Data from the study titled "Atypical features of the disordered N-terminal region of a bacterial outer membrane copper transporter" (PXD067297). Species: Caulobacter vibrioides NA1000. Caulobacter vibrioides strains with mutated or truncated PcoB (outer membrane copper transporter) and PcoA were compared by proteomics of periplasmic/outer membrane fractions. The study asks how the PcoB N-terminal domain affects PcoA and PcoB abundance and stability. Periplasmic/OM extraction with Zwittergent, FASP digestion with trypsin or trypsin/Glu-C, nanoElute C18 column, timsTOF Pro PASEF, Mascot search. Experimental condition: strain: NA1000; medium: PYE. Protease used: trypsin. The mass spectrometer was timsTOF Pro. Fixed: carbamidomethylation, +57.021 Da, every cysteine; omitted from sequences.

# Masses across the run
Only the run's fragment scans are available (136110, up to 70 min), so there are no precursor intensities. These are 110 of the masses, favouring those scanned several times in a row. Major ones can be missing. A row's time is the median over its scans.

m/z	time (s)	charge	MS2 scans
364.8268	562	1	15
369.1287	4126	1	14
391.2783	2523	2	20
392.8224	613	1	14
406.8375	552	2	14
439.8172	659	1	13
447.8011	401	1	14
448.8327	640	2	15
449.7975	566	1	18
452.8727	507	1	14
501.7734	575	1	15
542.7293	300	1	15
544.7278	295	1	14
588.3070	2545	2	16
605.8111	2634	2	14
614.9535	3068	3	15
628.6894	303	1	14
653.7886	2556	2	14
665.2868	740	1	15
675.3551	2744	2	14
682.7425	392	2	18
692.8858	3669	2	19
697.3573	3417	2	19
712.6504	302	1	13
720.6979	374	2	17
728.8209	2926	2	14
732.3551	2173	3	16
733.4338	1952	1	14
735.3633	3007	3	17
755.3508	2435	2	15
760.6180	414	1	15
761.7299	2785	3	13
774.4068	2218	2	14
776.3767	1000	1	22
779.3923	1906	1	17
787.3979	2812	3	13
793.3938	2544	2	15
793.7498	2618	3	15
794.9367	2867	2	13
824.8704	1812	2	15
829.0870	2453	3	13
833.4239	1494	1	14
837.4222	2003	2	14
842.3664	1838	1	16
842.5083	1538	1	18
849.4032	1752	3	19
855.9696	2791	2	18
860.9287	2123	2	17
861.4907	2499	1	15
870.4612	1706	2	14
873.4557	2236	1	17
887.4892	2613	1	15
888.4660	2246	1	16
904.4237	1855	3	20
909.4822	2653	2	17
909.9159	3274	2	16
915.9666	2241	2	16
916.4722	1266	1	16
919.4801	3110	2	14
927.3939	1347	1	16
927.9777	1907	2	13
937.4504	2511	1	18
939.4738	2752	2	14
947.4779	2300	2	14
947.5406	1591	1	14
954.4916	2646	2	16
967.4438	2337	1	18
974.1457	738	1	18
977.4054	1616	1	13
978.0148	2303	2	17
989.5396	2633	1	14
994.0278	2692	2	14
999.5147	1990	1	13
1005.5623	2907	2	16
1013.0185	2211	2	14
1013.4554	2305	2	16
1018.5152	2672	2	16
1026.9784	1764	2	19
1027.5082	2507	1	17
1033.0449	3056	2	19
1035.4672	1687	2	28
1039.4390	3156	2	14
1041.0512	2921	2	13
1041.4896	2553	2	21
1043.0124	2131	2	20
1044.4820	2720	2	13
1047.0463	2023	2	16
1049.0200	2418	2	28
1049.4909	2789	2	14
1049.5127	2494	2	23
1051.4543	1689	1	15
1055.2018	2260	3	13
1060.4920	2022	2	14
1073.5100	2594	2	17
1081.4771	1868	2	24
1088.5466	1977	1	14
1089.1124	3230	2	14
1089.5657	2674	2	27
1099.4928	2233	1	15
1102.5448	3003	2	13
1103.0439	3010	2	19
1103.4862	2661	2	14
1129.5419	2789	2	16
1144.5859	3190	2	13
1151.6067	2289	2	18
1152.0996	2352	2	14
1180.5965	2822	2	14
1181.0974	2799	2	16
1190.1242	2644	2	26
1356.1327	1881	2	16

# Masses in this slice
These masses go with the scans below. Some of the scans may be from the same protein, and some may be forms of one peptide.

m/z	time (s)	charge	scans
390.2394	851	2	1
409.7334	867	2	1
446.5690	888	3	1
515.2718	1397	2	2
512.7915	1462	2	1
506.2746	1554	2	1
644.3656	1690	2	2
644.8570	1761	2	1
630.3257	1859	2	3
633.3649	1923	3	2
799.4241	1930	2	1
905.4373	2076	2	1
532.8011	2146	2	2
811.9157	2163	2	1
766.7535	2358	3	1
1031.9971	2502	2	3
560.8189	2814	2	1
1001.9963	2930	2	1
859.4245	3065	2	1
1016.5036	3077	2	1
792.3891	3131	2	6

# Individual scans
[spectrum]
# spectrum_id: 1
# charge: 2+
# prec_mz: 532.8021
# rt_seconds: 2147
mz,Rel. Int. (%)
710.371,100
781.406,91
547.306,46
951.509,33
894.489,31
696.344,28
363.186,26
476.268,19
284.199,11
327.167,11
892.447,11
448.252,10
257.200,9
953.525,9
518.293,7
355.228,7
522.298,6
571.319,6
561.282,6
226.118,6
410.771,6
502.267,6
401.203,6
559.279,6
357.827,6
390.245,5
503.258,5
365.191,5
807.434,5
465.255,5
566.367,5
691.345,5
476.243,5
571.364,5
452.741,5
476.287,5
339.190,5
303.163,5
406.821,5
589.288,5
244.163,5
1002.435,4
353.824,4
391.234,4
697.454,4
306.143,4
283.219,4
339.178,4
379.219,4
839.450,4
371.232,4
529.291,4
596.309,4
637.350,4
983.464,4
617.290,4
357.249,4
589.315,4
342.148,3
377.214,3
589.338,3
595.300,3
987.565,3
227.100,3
Possible sequences:
#1 LGLAYALTDK (prob. 99%)
Source protein: Porin (CCNA_02741, A0A0H3CBE4)
Fragment assignments:
* 284.199 = b3
* 306.143 = int AYA
* 355.228 = b4
* 363.186 = y3
* 401.203 = int ALTD
* 476.268 = y4
* 518.293 = b5
* 529.291 = y5-H2O
* 547.306 = y5
* 571.319 = b6-H2O
* 589.338 = b6
* 710.371 = y6
* 781.406 = y7
* 894.489 = y8
* 951.509 = y9

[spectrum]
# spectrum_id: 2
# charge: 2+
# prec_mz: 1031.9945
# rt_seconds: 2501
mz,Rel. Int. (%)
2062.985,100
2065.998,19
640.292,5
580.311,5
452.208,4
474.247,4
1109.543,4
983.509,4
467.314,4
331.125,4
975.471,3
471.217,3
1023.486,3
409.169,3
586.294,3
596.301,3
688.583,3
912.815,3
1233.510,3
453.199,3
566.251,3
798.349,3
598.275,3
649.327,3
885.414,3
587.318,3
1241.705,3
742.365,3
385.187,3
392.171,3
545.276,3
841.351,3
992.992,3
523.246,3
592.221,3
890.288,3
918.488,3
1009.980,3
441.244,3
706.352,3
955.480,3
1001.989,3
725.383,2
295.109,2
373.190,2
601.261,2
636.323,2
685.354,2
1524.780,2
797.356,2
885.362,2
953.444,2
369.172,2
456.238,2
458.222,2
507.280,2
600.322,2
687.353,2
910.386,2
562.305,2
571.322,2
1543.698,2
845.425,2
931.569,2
Possible sequences:
#1 GGPATTLSGPDGVDVVTFGCR (prob. 80%)
Source protein: tRNA 2-methylthioadenosine synthase-like protein (CCNA_03798, A0A0H3CEE4), if the peptide is right
Fragment assignments:
* 392.171 = y3
* 580.311 = b7-H2O
* 640.292 = y5
* 685.354 = b8
* 742.365 = b9
* 953.444 = y8
* 1023.486 = parent-NH3++
* 1109.543 = y10
* 1524.780 = b17
* 2062.985 = parent

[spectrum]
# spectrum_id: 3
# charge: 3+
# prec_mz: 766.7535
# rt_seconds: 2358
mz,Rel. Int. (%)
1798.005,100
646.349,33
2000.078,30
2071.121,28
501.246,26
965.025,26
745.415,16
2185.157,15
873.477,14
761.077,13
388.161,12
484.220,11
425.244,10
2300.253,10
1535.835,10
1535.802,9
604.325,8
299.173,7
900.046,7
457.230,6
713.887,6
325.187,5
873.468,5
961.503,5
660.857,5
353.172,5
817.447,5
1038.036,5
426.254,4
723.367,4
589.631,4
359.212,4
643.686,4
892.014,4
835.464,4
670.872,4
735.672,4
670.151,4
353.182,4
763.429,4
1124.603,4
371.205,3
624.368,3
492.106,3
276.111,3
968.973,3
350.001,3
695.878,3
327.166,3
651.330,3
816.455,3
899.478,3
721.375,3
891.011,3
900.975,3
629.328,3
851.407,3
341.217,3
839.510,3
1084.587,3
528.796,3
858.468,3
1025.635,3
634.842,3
Possible sequences:
#1 INAAMPVADKLTLSGAVGNQSIK (prob. 90%)
Source protein: Porin (CCNA_02741, A0A0H3CBE4)
Fragment assignments:
* 299.173 = b3
* 353.182 = b4-NH3
* 388.161 = int NAAM
* 484.220 = b5-NH3
* 501.246 = b5
* 604.325 = b12-H2O++
* 624.368 = int PVADKL
* 629.328 = y6-NH3
* 646.349 = y6
* 745.415 = y7
* 761.077 = parent-NH3+++
* 816.455 = y8
* 873.477 = y9
* 965.025 = y19++
* 1124.603 = b11
* 1535.835 = b16-H2O
* 1798.005 = y18
* 2000.078 = y20
* 2071.121 = y21
* 2185.157 = y22

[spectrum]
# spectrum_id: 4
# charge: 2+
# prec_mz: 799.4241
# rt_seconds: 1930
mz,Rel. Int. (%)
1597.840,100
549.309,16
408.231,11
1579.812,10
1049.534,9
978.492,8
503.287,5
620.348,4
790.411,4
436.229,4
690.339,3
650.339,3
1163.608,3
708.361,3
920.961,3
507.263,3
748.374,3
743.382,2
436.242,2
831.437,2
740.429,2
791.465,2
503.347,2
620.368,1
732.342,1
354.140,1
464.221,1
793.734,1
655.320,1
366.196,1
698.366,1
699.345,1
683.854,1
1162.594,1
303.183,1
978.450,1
Possible sequences:
#1 IANHLAFVNDSLAGR (prob. 99%)
Source protein: glutathione transferase (CCNA_03185, A0A0H3CBN5)
Fragment assignments:
* 303.183 = y3
* 408.231 = a4
* 436.229 = b4
* 503.287 = y5
* 549.309 = b5
* 620.348 = b6
* 650.339 = y12++
* 683.854 = b13++
* 698.366 = y13-H2O++
* 790.411 = parent-H2O++
* 831.437 = y8
* 978.492 = y9
* 1049.534 = y10
* 1162.594 = y11
* 1597.840 = parent

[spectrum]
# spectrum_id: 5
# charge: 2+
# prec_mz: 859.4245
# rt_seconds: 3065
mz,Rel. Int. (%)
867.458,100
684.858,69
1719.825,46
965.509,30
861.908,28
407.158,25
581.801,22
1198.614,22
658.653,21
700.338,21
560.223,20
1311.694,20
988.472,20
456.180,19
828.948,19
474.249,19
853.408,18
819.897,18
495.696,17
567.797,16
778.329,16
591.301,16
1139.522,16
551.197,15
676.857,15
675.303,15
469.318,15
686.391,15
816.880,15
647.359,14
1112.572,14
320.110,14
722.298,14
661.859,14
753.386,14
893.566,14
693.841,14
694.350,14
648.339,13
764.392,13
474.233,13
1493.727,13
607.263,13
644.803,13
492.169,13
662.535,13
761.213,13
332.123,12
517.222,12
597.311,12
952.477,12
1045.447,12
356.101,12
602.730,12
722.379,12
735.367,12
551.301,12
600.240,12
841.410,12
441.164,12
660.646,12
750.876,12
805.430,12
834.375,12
Possible sequences:
#1 KPDANVLEPFSLGMAE (prob. 60%)
Source protein: Amidase family protein (CCNA_01384, A0A0H3C7T1), if the peptide is right
Fragment assignments:
* 332.123 = y3-H2O
* 407.158 = y4
* 474.249 = b9-NH3++
* 591.301 = b11-NH3++
* 684.858 = b13++
* 867.458 = b8
* 1198.614 = b11
* 1311.694 = b12

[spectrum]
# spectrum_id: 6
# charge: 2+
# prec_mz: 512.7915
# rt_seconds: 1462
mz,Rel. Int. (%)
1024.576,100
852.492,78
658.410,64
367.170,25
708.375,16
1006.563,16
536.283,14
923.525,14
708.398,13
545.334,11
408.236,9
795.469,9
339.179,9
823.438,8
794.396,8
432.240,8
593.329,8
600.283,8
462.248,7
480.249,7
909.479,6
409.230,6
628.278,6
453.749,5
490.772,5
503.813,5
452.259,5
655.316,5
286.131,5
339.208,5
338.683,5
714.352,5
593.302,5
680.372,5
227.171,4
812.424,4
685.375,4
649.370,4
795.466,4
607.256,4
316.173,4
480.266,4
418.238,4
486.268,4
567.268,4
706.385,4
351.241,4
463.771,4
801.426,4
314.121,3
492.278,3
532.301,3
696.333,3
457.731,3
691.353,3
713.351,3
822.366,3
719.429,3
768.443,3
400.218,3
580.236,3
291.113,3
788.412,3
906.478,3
Possible sequences:
#1 TAGHLIDGLK (prob. 99%)
Source protein: tRNA 2-methylthioadenosine synthase-like protein (CCNA_03798, A0A0H3CEE4)
Fragment assignments:
* 367.170 = b4
* 418.238 = y8-NH3++
* 432.240 = y4
* 452.259 = a5
* 453.749 = y9-NH3++
* 462.248 = b5-H2O
* 480.249 = b5
* 545.334 = y5
* 593.329 = b6
* 658.410 = y6
* 680.372 = a7
* 708.375 = b7
* 795.469 = y7
* 852.492 = y8
* 923.525 = y9
* 1024.576 = parent

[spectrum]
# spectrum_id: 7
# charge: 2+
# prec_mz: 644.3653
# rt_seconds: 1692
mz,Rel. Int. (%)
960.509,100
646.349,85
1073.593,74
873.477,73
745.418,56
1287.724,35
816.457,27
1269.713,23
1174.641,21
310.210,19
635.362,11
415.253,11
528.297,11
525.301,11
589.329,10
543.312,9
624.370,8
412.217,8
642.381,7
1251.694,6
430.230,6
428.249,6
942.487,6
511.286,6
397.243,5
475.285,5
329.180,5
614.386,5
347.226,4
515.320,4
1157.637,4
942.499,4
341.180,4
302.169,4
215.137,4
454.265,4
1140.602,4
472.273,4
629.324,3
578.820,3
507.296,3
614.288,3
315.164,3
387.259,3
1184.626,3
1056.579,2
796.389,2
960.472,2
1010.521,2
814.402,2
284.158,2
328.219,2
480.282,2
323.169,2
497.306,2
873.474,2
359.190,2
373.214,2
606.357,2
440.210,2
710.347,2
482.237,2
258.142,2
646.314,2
Compared with scan 3, the neutral mass is about 1010.52 Da lighter. Recurring here: scan 3's y6, y7, y8 and y9. Shifted by that mass: that scan's y22 to 1174.641 (y12 here).
Possible sequences:
#1 LTLSGAVGNQSIK (prob. 99%)
Source protein: Porin (CCNA_02741, A0A0H3CBE4)
Fragment assignments:
* 215.137 = b2
* 258.142 = int LSG
* 284.158 = int TLS-H2O
* 302.169 = int TLS
* 310.210 = b3-H2O
* 315.164 = y6-NH3++
* 328.219 = b3
* 329.180 = int QSI
* 347.226 = y3
* 359.190 = int TLSG
* 373.214 = y7++
* 387.259 = a4
* 397.243 = b4-H2O
* 415.253 = b4
* 454.265 = b5-H2O
* 472.273 = b5
* 475.285 = y4
* 515.320 = a6
* 525.301 = b6-H2O
* 528.297 = y11-H2O++
* 543.312 = b6
* 578.820 = y12-H2O++
* 589.329 = y5
* 614.386 = a7
* 624.370 = b7-H2O
* 629.324 = y6-NH3
* 635.362 = parent-H2O++
* 642.381 = b7
* 646.349 = y6
* 745.418 = y7
* 816.457 = y8
* 873.477 = y9
* 942.499 = y10-H2O
* 960.509 = y10
* 1010.521 = b11-H2O
* 1073.593 = y11
* 1174.641 = y12
* 1287.724 = parent

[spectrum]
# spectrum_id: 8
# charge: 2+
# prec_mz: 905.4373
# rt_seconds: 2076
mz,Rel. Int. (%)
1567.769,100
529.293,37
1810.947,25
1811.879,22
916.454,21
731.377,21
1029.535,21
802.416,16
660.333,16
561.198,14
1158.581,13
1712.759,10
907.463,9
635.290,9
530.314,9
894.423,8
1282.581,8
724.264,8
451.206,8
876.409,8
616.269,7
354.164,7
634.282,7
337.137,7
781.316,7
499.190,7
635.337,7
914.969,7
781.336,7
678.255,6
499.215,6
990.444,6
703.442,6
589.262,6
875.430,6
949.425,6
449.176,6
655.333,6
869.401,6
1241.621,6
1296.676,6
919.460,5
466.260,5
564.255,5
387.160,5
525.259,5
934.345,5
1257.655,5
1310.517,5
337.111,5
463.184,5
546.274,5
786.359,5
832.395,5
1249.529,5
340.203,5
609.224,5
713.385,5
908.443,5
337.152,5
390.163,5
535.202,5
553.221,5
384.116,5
Possible sequences:
#1 GGSSTYVEINAAMPVADK (prob. 99%)
Source protein: Porin (CCNA_02741, A0A0H3CBE4)
Fragment assignments:
* 390.163 = b5
* 529.293 = y5
* 553.221 = b6
* 634.282 = b7-H2O
* 660.333 = y6
* 731.377 = y7
* 781.336 = b8
* 802.416 = y8
* 876.409 = b9-H2O
* 894.423 = b9
* 916.454 = y9
* 990.444 = b10-H2O
* 1029.535 = y10
* 1158.581 = y11
* 1257.655 = y12

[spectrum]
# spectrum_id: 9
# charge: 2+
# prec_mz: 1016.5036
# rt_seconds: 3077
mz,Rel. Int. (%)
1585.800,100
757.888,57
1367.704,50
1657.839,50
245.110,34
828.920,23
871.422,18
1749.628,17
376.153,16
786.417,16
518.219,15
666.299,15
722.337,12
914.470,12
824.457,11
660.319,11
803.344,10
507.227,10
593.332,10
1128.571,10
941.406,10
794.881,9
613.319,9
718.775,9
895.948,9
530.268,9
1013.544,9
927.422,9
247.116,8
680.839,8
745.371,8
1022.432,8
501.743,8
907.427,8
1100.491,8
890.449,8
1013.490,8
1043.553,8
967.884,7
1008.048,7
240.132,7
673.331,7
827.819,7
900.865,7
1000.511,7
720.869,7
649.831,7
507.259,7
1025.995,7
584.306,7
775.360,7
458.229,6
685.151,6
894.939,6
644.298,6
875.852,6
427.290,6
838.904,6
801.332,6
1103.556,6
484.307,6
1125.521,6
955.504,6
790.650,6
Possible sequences:
#1 IIVTGCAAQVDPAAFAAMPE (prob. 99%)
Source protein: tRNA 2-methylthioadenosine synthase-like protein (CCNA_03798, A0A0H3CEE4)
Fragment assignments:
* 240.132 = int PAA
* 245.110 = y2
* 376.153 = y3
* 427.290 = b4
* 484.307 = b5
* 518.219 = y5
* 786.417 = b8
* 914.470 = b9
* 1013.544 = b10
* 1100.491 = y11-H2O
* 1128.571 = b11
* 1367.704 = b14
* 1585.800 = b16

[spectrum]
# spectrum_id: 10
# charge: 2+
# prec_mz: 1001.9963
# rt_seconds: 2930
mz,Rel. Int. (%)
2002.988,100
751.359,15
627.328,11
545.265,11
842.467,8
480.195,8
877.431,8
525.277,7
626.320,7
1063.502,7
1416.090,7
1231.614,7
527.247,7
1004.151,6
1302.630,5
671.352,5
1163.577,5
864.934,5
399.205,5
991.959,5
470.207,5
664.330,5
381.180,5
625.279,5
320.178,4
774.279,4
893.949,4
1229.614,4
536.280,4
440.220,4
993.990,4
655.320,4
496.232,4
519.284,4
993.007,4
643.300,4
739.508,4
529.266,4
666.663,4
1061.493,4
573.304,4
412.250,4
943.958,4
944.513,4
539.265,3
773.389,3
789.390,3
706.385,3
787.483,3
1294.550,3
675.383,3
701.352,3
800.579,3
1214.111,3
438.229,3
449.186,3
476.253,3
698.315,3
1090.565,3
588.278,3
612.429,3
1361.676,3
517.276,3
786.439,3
Possible sequences:
#1 AFGPATVGAAVFYSPEYAGK (prob. 90%)
Source protein: Porin (CCNA_02741, A0A0H3CBE4)
Fragment assignments:
* 438.229 = y4
* 517.276 = a6
* 545.265 = b6
* 626.320 = b7-H2O
* 643.300 = y12-NH3++
* 664.330 = y6
* 701.352 = b8
* 751.359 = y7
* 993.007 = parent-H2O++
* 1061.493 = y9
* 1231.614 = y11
* 1302.630 = y12
* 2002.988 = parent

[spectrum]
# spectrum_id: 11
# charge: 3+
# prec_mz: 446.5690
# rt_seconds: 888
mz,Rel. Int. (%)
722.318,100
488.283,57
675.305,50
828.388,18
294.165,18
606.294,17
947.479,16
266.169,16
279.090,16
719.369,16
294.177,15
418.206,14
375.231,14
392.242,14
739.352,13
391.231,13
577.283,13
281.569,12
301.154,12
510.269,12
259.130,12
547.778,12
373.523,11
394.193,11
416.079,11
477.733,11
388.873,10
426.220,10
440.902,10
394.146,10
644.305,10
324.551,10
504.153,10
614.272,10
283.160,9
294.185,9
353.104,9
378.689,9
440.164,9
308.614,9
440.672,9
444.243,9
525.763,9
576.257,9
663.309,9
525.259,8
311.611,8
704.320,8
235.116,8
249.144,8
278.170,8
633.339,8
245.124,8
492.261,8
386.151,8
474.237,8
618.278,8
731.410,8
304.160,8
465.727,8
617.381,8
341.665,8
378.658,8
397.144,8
Possible sequences:
#1 RHPTDDKPPFK (prob. 99%)
Source protein: Uncharacterized protein (CCNA_03789, A0A0H3CG11)
Fragment assignments:
* 266.169 = a2
* 294.165 = b2
* 294.185 = y2
* 391.231 = y3
* 440.902 = parent-NH3+++
* 465.727 = b8-NH3++
* 474.237 = b8++
* 488.283 = y4
* 492.261 = b4
* 704.320 = b6-H2O
* 722.318 = b6
* 731.410 = y6
* 947.479 = b8

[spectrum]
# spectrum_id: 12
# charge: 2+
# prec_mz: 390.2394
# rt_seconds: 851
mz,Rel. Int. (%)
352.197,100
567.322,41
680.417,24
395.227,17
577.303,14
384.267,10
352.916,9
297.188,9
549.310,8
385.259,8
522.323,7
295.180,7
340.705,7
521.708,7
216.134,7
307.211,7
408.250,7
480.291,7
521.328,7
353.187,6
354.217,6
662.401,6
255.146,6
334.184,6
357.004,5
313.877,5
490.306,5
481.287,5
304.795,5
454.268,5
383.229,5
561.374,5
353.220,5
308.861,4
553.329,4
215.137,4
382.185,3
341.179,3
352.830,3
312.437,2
Possible sequences:
#1 VLSKPVH (prob. 99%)
Source protein: Two-component receiver protein CpdR (cpdR, A0A0H3C5J9)
Fragment assignments:
* 216.134 = int SK
* 255.146 = y2
* 334.184 = y3-H2O
* 340.705 = y6++
* 352.197 = y3
* 480.291 = y4
* 549.310 = y5-H2O
* 567.322 = y5
* 662.401 = y6-H2O
* 680.417 = y6

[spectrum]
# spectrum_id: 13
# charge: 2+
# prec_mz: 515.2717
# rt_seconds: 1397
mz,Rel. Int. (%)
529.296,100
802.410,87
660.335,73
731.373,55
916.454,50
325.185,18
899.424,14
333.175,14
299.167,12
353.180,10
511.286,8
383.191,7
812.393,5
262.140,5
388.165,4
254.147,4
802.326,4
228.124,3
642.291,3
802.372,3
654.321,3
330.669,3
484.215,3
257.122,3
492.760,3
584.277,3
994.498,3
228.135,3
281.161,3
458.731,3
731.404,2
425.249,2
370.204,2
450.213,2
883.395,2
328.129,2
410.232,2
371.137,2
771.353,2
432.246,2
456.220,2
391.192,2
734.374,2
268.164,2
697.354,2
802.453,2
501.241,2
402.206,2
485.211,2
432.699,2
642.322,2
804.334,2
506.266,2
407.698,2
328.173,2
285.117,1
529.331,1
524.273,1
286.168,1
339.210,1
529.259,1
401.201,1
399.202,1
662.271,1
Compared with scan 8, this peptide measures about 780.33 Da lighter. Recurring here: scan 8's y5, y6, y7, y8 and y9.
Possible sequences:
#1 INAAMPVADK (prob. 99%)
Source protein: Porin (CCNA_02741, A0A0H3CBE4)
Fragment assignments:
* 228.135 = b2
* 257.122 = int NAA
* 262.140 = y2
* 268.164 = int PVA
* 281.161 = b3-H2O
* 299.167 = b3
* 330.669 = y6++
* 333.175 = y3
* 353.180 = b4-NH3
* 370.204 = b4
* 383.191 = int PVAD
* 388.165 = int NAAM
* 399.202 = int AMPV
* 432.246 = y4
* 450.213 = y9-NH3++
* 458.731 = y9++
* 484.215 = b5-NH3
* 501.241 = b5
* 506.266 = parent-H2O++
* 511.286 = y5-H2O
* 529.296 = y5
* 642.322 = y6-H2O
* 660.335 = y6
* 731.373 = y7
* 802.410 = y8
* 899.424 = y9-NH3
* 916.454 = y9

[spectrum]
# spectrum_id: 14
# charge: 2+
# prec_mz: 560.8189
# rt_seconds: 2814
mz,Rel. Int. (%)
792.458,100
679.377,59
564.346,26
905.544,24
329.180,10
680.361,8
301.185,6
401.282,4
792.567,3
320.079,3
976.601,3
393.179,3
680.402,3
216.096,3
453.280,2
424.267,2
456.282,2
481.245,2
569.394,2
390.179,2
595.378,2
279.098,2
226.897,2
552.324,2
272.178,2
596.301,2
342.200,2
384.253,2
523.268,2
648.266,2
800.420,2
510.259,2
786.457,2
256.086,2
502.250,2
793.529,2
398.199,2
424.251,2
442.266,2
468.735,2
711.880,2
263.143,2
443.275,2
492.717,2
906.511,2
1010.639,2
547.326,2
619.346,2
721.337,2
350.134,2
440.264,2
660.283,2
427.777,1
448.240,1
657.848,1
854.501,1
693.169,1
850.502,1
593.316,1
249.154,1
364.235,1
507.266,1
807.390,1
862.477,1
Possible sequences:
#1 SGAIIDYIIR (prob. 99%)
Source protein: glutathione transferase (CCNA_03185, A0A0H3CBN5)
Fragment assignments:
* 216.096 = b3
* 279.098 = int DY
* 301.185 = a4
* 329.180 = b4
* 342.200 = int IID
* 401.282 = y3
* 424.251 = b5-H2O
* 442.266 = b5
* 453.280 = y7++
* 547.326 = y4-NH3
* 564.346 = y4
* 679.377 = y5
* 792.458 = y6
* 905.544 = y7
* 976.601 = y8

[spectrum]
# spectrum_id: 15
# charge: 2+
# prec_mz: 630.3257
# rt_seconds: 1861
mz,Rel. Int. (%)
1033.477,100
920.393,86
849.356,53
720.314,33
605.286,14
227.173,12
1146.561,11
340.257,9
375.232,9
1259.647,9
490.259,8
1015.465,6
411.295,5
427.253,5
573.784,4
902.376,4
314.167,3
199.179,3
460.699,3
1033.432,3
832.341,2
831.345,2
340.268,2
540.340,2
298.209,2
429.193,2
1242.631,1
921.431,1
Possible sequences:
#1 ILLAEDDDSLR (prob. 99%)
Source protein: Two-component receiver protein CpdR (cpdR, A0A0H3C5J9)
Fragment assignments:
* 199.179 = a2
* 227.173 = b2
* 298.209 = int LLA
* 314.167 = int LAE
* 340.257 = b3
* 375.232 = y3
* 411.295 = b4
* 427.253 = int LLAE
* 429.193 = int LAED
* 460.699 = y8++
* 490.259 = y4
* 540.340 = b5
* 573.784 = y10++
* 605.286 = y5
* 720.314 = y6
* 831.345 = y7-H2O
* 849.356 = y7
* 902.376 = y8-H2O
* 920.393 = y8
* 1015.465 = y9-H2O
* 1033.477 = y9
* 1146.561 = y10
* 1259.647 = parent

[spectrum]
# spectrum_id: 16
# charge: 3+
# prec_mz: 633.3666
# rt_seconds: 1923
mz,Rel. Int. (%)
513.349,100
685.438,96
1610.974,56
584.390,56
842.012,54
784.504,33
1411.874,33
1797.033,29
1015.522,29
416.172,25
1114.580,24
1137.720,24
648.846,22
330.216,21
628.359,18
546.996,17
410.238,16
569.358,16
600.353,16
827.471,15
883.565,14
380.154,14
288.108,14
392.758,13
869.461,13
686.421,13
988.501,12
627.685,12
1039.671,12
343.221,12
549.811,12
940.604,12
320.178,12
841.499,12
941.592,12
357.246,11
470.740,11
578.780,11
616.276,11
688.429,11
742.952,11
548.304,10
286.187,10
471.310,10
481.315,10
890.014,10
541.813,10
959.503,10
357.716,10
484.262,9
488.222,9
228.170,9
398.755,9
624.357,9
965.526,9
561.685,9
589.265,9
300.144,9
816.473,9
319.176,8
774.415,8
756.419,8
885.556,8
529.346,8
Possible sequences:
#1 TDAGAAFKPVGVVTAPLKR (prob. 99%)
Source protein: Amidase family protein (CCNA_01384, A0A0H3C7T1)
Fragment assignments:
* 286.187 = y2-NH3
* 343.221 = y6++
* 392.758 = y7++
* 416.172 = b5
* 470.740 = b10-H2O++
* 513.349 = y4
* 584.390 = y5
* 616.276 = b7-H2O
* 627.685 = parent-NH3+++
* 648.846 = b14-H2O++
* 685.438 = y6
* 784.504 = y7
* 841.499 = y17++
* 883.565 = y8
* 890.014 = y18-H2O++
* 940.604 = y9
* 1015.522 = b11
* 1039.671 = y10
* 1114.580 = b12
* 1411.874 = y13
* 1610.974 = y16
* 1797.033 = y18

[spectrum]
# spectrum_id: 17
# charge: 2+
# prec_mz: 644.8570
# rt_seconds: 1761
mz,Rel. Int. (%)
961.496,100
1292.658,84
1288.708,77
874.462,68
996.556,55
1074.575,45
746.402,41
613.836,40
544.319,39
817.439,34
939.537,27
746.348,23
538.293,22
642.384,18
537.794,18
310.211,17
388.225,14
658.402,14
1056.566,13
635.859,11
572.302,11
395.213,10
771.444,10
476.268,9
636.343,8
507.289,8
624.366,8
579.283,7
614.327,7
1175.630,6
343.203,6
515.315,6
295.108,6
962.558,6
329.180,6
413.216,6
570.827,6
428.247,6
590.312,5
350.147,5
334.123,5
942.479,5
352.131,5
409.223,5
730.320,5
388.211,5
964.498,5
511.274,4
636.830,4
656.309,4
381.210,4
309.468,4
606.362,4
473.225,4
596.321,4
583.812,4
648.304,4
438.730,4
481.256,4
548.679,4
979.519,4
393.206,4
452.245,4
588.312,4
Compared with scan 7, the neutral mass is about 0.98 Da heavier. The peaks in common include that scan's b7. Moved by the same mass: that scan's y4 to 476.268, y5 to 590.312, y7 to 746.402, y8 to 817.439, y9 to 874.462.
Possible sequences:
#1 LTLSGAVGNQ(deam)SIK (prob. 90%)
#2 LTLSGAVGN(deam)QSIK (prob. 5%)
Source protein: Porin (CCNA_02741, A0A0H3CBE4)
Fragment assignments, taking the likeliest candidate:
* 310.211 = b3-H2O
* 329.180 = int LSGA
* 409.223 = y8++
* 476.268 = y4
* 481.256 = y10++
* 537.794 = y11++
* 538.293 = y11++ iso1
* 572.302 = y5-H2O
* 588.312 = y12++
* 590.312 = y5
* 624.366 = b7-H2O
* 635.859 = parent-H2O++
* 636.343 = parent-NH3++
* 642.384 = b7
* 746.402 = y7
* 817.439 = y8
* 874.462 = y9
* 942.479 = b10
* 961.496 = y10
* 1056.566 = y11-H2O
* 1074.575 = y11
* 1175.630 = y12
* 1288.708 = parent

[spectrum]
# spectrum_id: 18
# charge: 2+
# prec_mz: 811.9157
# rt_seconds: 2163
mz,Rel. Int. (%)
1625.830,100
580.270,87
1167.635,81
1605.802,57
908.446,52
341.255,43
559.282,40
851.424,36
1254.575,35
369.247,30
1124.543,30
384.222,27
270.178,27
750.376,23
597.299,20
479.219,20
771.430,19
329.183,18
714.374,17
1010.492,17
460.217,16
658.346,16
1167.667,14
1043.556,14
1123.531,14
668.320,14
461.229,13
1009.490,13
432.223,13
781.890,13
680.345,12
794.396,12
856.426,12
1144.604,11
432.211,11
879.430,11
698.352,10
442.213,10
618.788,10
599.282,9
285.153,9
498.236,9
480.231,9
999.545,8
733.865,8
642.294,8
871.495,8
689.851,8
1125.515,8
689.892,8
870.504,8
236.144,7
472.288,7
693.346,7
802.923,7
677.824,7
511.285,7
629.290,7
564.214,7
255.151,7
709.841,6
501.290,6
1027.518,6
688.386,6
Possible sequences:
#1 VGLVMNTGTGLTPHPE (prob. 99%)
Source protein: Amidase family protein (CCNA_01384, A0A0H3C7T1)
Fragment assignments:
* 270.178 = b3
* 329.183 = int GTGL
* 341.255 = a4
* 369.247 = b4
* 479.219 = y4
* 580.270 = y5
* 597.299 = b6-NH3
* 618.788 = y12-H2O++
* 668.320 = y13-H2O++
* 689.851 = b14++
* 693.346 = y6
* 698.352 = b7-NH3
* 733.865 = y14++
* 750.376 = y7
* 851.424 = y8
* 856.426 = b9-NH3
* 908.446 = y9
* 1009.490 = y10
* 1043.556 = b11
* 1123.531 = y11
* 1144.604 = b12
* 1254.575 = y12

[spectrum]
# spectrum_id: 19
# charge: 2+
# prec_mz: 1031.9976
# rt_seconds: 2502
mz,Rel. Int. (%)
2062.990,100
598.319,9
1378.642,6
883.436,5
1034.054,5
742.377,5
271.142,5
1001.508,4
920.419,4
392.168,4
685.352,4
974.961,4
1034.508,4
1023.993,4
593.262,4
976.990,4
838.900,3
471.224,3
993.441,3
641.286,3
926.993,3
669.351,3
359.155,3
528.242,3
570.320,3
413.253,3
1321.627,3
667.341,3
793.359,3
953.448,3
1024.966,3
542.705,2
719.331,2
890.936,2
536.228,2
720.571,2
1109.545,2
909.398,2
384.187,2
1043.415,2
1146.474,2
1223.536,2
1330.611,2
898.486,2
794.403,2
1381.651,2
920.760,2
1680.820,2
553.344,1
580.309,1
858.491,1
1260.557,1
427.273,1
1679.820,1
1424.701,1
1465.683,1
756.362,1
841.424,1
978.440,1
Possible sequences:
#1 GGPATTLSGPDGVDVVTFGCR (prob. 90%)
Source protein: tRNA 2-methylthioadenosine synthase-like protein (CCNA_03798, A0A0H3CEE4)
Fragment assignments:
* 384.187 = b5
* 392.168 = y3
* 580.309 = b7-H2O
* 598.319 = b7
* 667.341 = b8-H2O
* 685.352 = b8
* 742.377 = b9
* 890.936 = y17++
* 953.448 = y8
* 974.961 = y19++
* 1034.508 = y9-H2O
* 1109.545 = y10
* 1321.627 = y12
* 1378.642 = y13
* 1465.683 = y14
* 1679.820 = y16
* 1680.820 = y16 iso1
* 2062.990 = parent

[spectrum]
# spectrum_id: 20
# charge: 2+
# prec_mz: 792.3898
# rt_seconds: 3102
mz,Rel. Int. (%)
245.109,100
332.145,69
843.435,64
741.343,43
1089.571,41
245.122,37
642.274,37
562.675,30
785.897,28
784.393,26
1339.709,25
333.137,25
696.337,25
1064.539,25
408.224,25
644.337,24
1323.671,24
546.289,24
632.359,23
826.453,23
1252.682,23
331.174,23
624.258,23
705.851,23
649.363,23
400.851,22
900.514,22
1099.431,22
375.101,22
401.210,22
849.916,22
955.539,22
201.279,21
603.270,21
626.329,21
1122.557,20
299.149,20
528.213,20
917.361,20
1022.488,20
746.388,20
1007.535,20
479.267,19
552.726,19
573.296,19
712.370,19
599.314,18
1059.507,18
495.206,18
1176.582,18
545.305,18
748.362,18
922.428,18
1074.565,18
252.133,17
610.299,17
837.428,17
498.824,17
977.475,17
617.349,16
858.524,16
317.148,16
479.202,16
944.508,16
Relative to scan 10, this peptide measures about 419.21 Da lighter. Moved by the same mass: that scan's y6 to 245.109 (y2 here), y7 to 332.145 (y3 here), y9 to 642.274 (y5 here).
Possible sequences:
#1 AFGPATVGAAVFYSPE (prob. 90%)
Source protein: Porin (CCNA_02741, A0A0H3CBE4)
Fragment assignments:
* 245.109 = y2
* 332.145 = y3
* 495.206 = y4
* 624.258 = y5-H2O
* 626.329 = b7-H2O
* 642.274 = y5
* 644.337 = b7
* 741.343 = y6
* 843.435 = b10
* 922.428 = y9-H2O
* 1089.571 = b12
* 1122.557 = y11-H2O

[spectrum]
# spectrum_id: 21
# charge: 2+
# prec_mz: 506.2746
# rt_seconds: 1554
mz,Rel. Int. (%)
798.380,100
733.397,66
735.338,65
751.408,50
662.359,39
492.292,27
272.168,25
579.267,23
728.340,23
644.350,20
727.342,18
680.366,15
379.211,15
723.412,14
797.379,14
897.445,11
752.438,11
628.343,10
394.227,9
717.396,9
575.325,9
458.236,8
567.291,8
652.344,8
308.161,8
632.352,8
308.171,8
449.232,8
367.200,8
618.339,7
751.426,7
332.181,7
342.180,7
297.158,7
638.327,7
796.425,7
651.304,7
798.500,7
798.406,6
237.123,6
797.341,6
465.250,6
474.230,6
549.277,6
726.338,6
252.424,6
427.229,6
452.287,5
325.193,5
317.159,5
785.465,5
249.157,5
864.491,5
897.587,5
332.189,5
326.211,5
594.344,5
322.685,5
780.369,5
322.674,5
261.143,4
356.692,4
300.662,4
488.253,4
Possible sequences:
#1 VHAAITSAIE (prob. 99%)
Source protein: EcsC family protein (CCNA_01786, A0A0H3CAB3)
Fragment assignments:
* 261.143 = y2
* 308.171 = b3
* 332.181 = y3
* 367.200 = b8-H2O++
* 379.211 = b4
* 492.292 = b5
* 575.325 = b6-H2O
* 662.359 = b7-H2O
* 680.366 = b7
* 723.412 = a8
* 733.397 = b8-H2O
* 751.408 = b8
* 864.491 = b9

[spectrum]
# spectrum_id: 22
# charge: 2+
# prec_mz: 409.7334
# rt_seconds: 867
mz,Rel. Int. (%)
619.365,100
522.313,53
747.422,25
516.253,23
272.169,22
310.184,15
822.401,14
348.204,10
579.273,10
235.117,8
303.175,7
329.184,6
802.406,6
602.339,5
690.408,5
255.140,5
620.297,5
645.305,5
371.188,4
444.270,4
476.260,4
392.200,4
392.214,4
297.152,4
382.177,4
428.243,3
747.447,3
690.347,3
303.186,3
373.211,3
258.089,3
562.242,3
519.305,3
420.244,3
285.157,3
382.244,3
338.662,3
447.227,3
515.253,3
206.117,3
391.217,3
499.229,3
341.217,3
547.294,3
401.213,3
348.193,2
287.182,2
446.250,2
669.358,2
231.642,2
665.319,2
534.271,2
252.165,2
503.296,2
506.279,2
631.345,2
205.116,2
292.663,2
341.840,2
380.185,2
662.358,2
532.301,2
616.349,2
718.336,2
Possible sequences:
#1 AGAPLHPR (prob. 99%)
Source protein: glutathione transferase (CCNA_03185, A0A0H3CBN5)
Fragment assignments:
* 235.117 = int HP
* 255.140 = y2-NH3
* 272.169 = y2
* 297.152 = b4
* 310.184 = y5++
* 348.204 = int PLH
* 391.217 = y3-H2O
* 392.200 = y3-NH3
* 401.213 = parent-NH3++
* 522.313 = y4
* 547.294 = b6
* 602.339 = y5-NH3
* 619.365 = y5
* 690.408 = y6
* 747.422 = y7

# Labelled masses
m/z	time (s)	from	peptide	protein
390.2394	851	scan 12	VLSKPVH	cpdR
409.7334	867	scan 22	AGAPLHPR	glutathione transferase (A0A0H3CBN5)
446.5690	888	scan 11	RHPTDDKPPFK	Uncharacterized protein (A0A0H3CG11)
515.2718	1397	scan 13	INAAMPVADK	Porin (A0A0H3CBE4)
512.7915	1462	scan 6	TAGHLIDGLK	tRNA 2-methylthioadenosine synthase-like protein (A0A0H3CEE4)
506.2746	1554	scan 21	VHAAITSAIE	EcsC family protein (A0A0H3CAB3)
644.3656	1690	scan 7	LTLSGAVGNQSIK	Porin (A0A0H3CBE4)
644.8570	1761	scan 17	LTLSGAVGNQ(deam)SIK (site uncertain)	Porin (A0A0H3CBE4)
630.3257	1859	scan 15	ILLAEDDDSLR	cpdR
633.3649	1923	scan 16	TDAGAAFKPVGVVTAPLKR	Amidase family protein (A0A0H3C7T1)
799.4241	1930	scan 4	IANHLAFVNDSLAGR	glutathione transferase (A0A0H3CBN5)
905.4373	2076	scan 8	GGSSTYVEINAAMPVADK	Porin (A0A0H3CBE4)
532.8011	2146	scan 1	LGLAYALTDK	Porin (A0A0H3CBE4)
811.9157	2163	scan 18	VGLVMNTGTGLTPHPE	Amidase family protein (A0A0H3C7T1)
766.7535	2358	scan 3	INAAMPVADKLTLSGAVGNQSIK	Porin (A0A0H3CBE4)
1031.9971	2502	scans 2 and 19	GGPATTLSGPDGVDVVTFGCR	tRNA 2-methylthioadenosine synthase-like protein (A0A0H3CEE4)
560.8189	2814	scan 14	SGAIIDYIIR	glutathione transferase (A0A0H3CBN5)
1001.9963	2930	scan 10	AFGPATVGAAVFYSPEYAGK	Porin (A0A0H3CBE4)
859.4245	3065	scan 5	KPDANVLEPFSLGMAE (uncertain)	Amidase family protein (A0A0H3C7T1), if the peptide is right
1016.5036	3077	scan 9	IIVTGCAAQVDPAAFAAMPE	tRNA 2-methylthioadenosine synthase-like protein (A0A0H3CEE4)
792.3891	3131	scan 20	AFGPATVGAAVFYSPE	Porin (A0A0H3CBE4)

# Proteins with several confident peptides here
- Scans 1, 3, 7, 8, 10, 13, 17 and 20: 7 peptides of Porin (CCNA_02741, A0A0H3CBE4). These scans cover residues 130-180 and 190-199 of its 230 residues.
- Scans 4, 14 and 22: 3 peptides of glutathione transferase (CCNA_03185, A0A0H3CBN5). These scans cover residues 66-75, 121-128 and 133-147 of its 208 residues.
- Scans 6, 9 and 19: 3 peptides of tRNA 2-methylthioadenosine synthase-like protein (CCNA_03798, A0A0H3CEE4). These scans cover residues 21-41, 94-113 and 147-156 of its 443 residues. Scan 2 may belong here too.
- Scans 12 and 15: 2 peptides of Two-component receiver protein CpdR (cpdR, A0A0H3C5J9). These scans cover residues 4-14 and 98-104 of its 118 residues.
- Scans 16 and 18: 2 peptides of Amidase family protein (CCNA_01384, A0A0H3C7T1). These scans cover residues 257-275 and 279-294 of its 495 residues. Scan 5 may belong here too.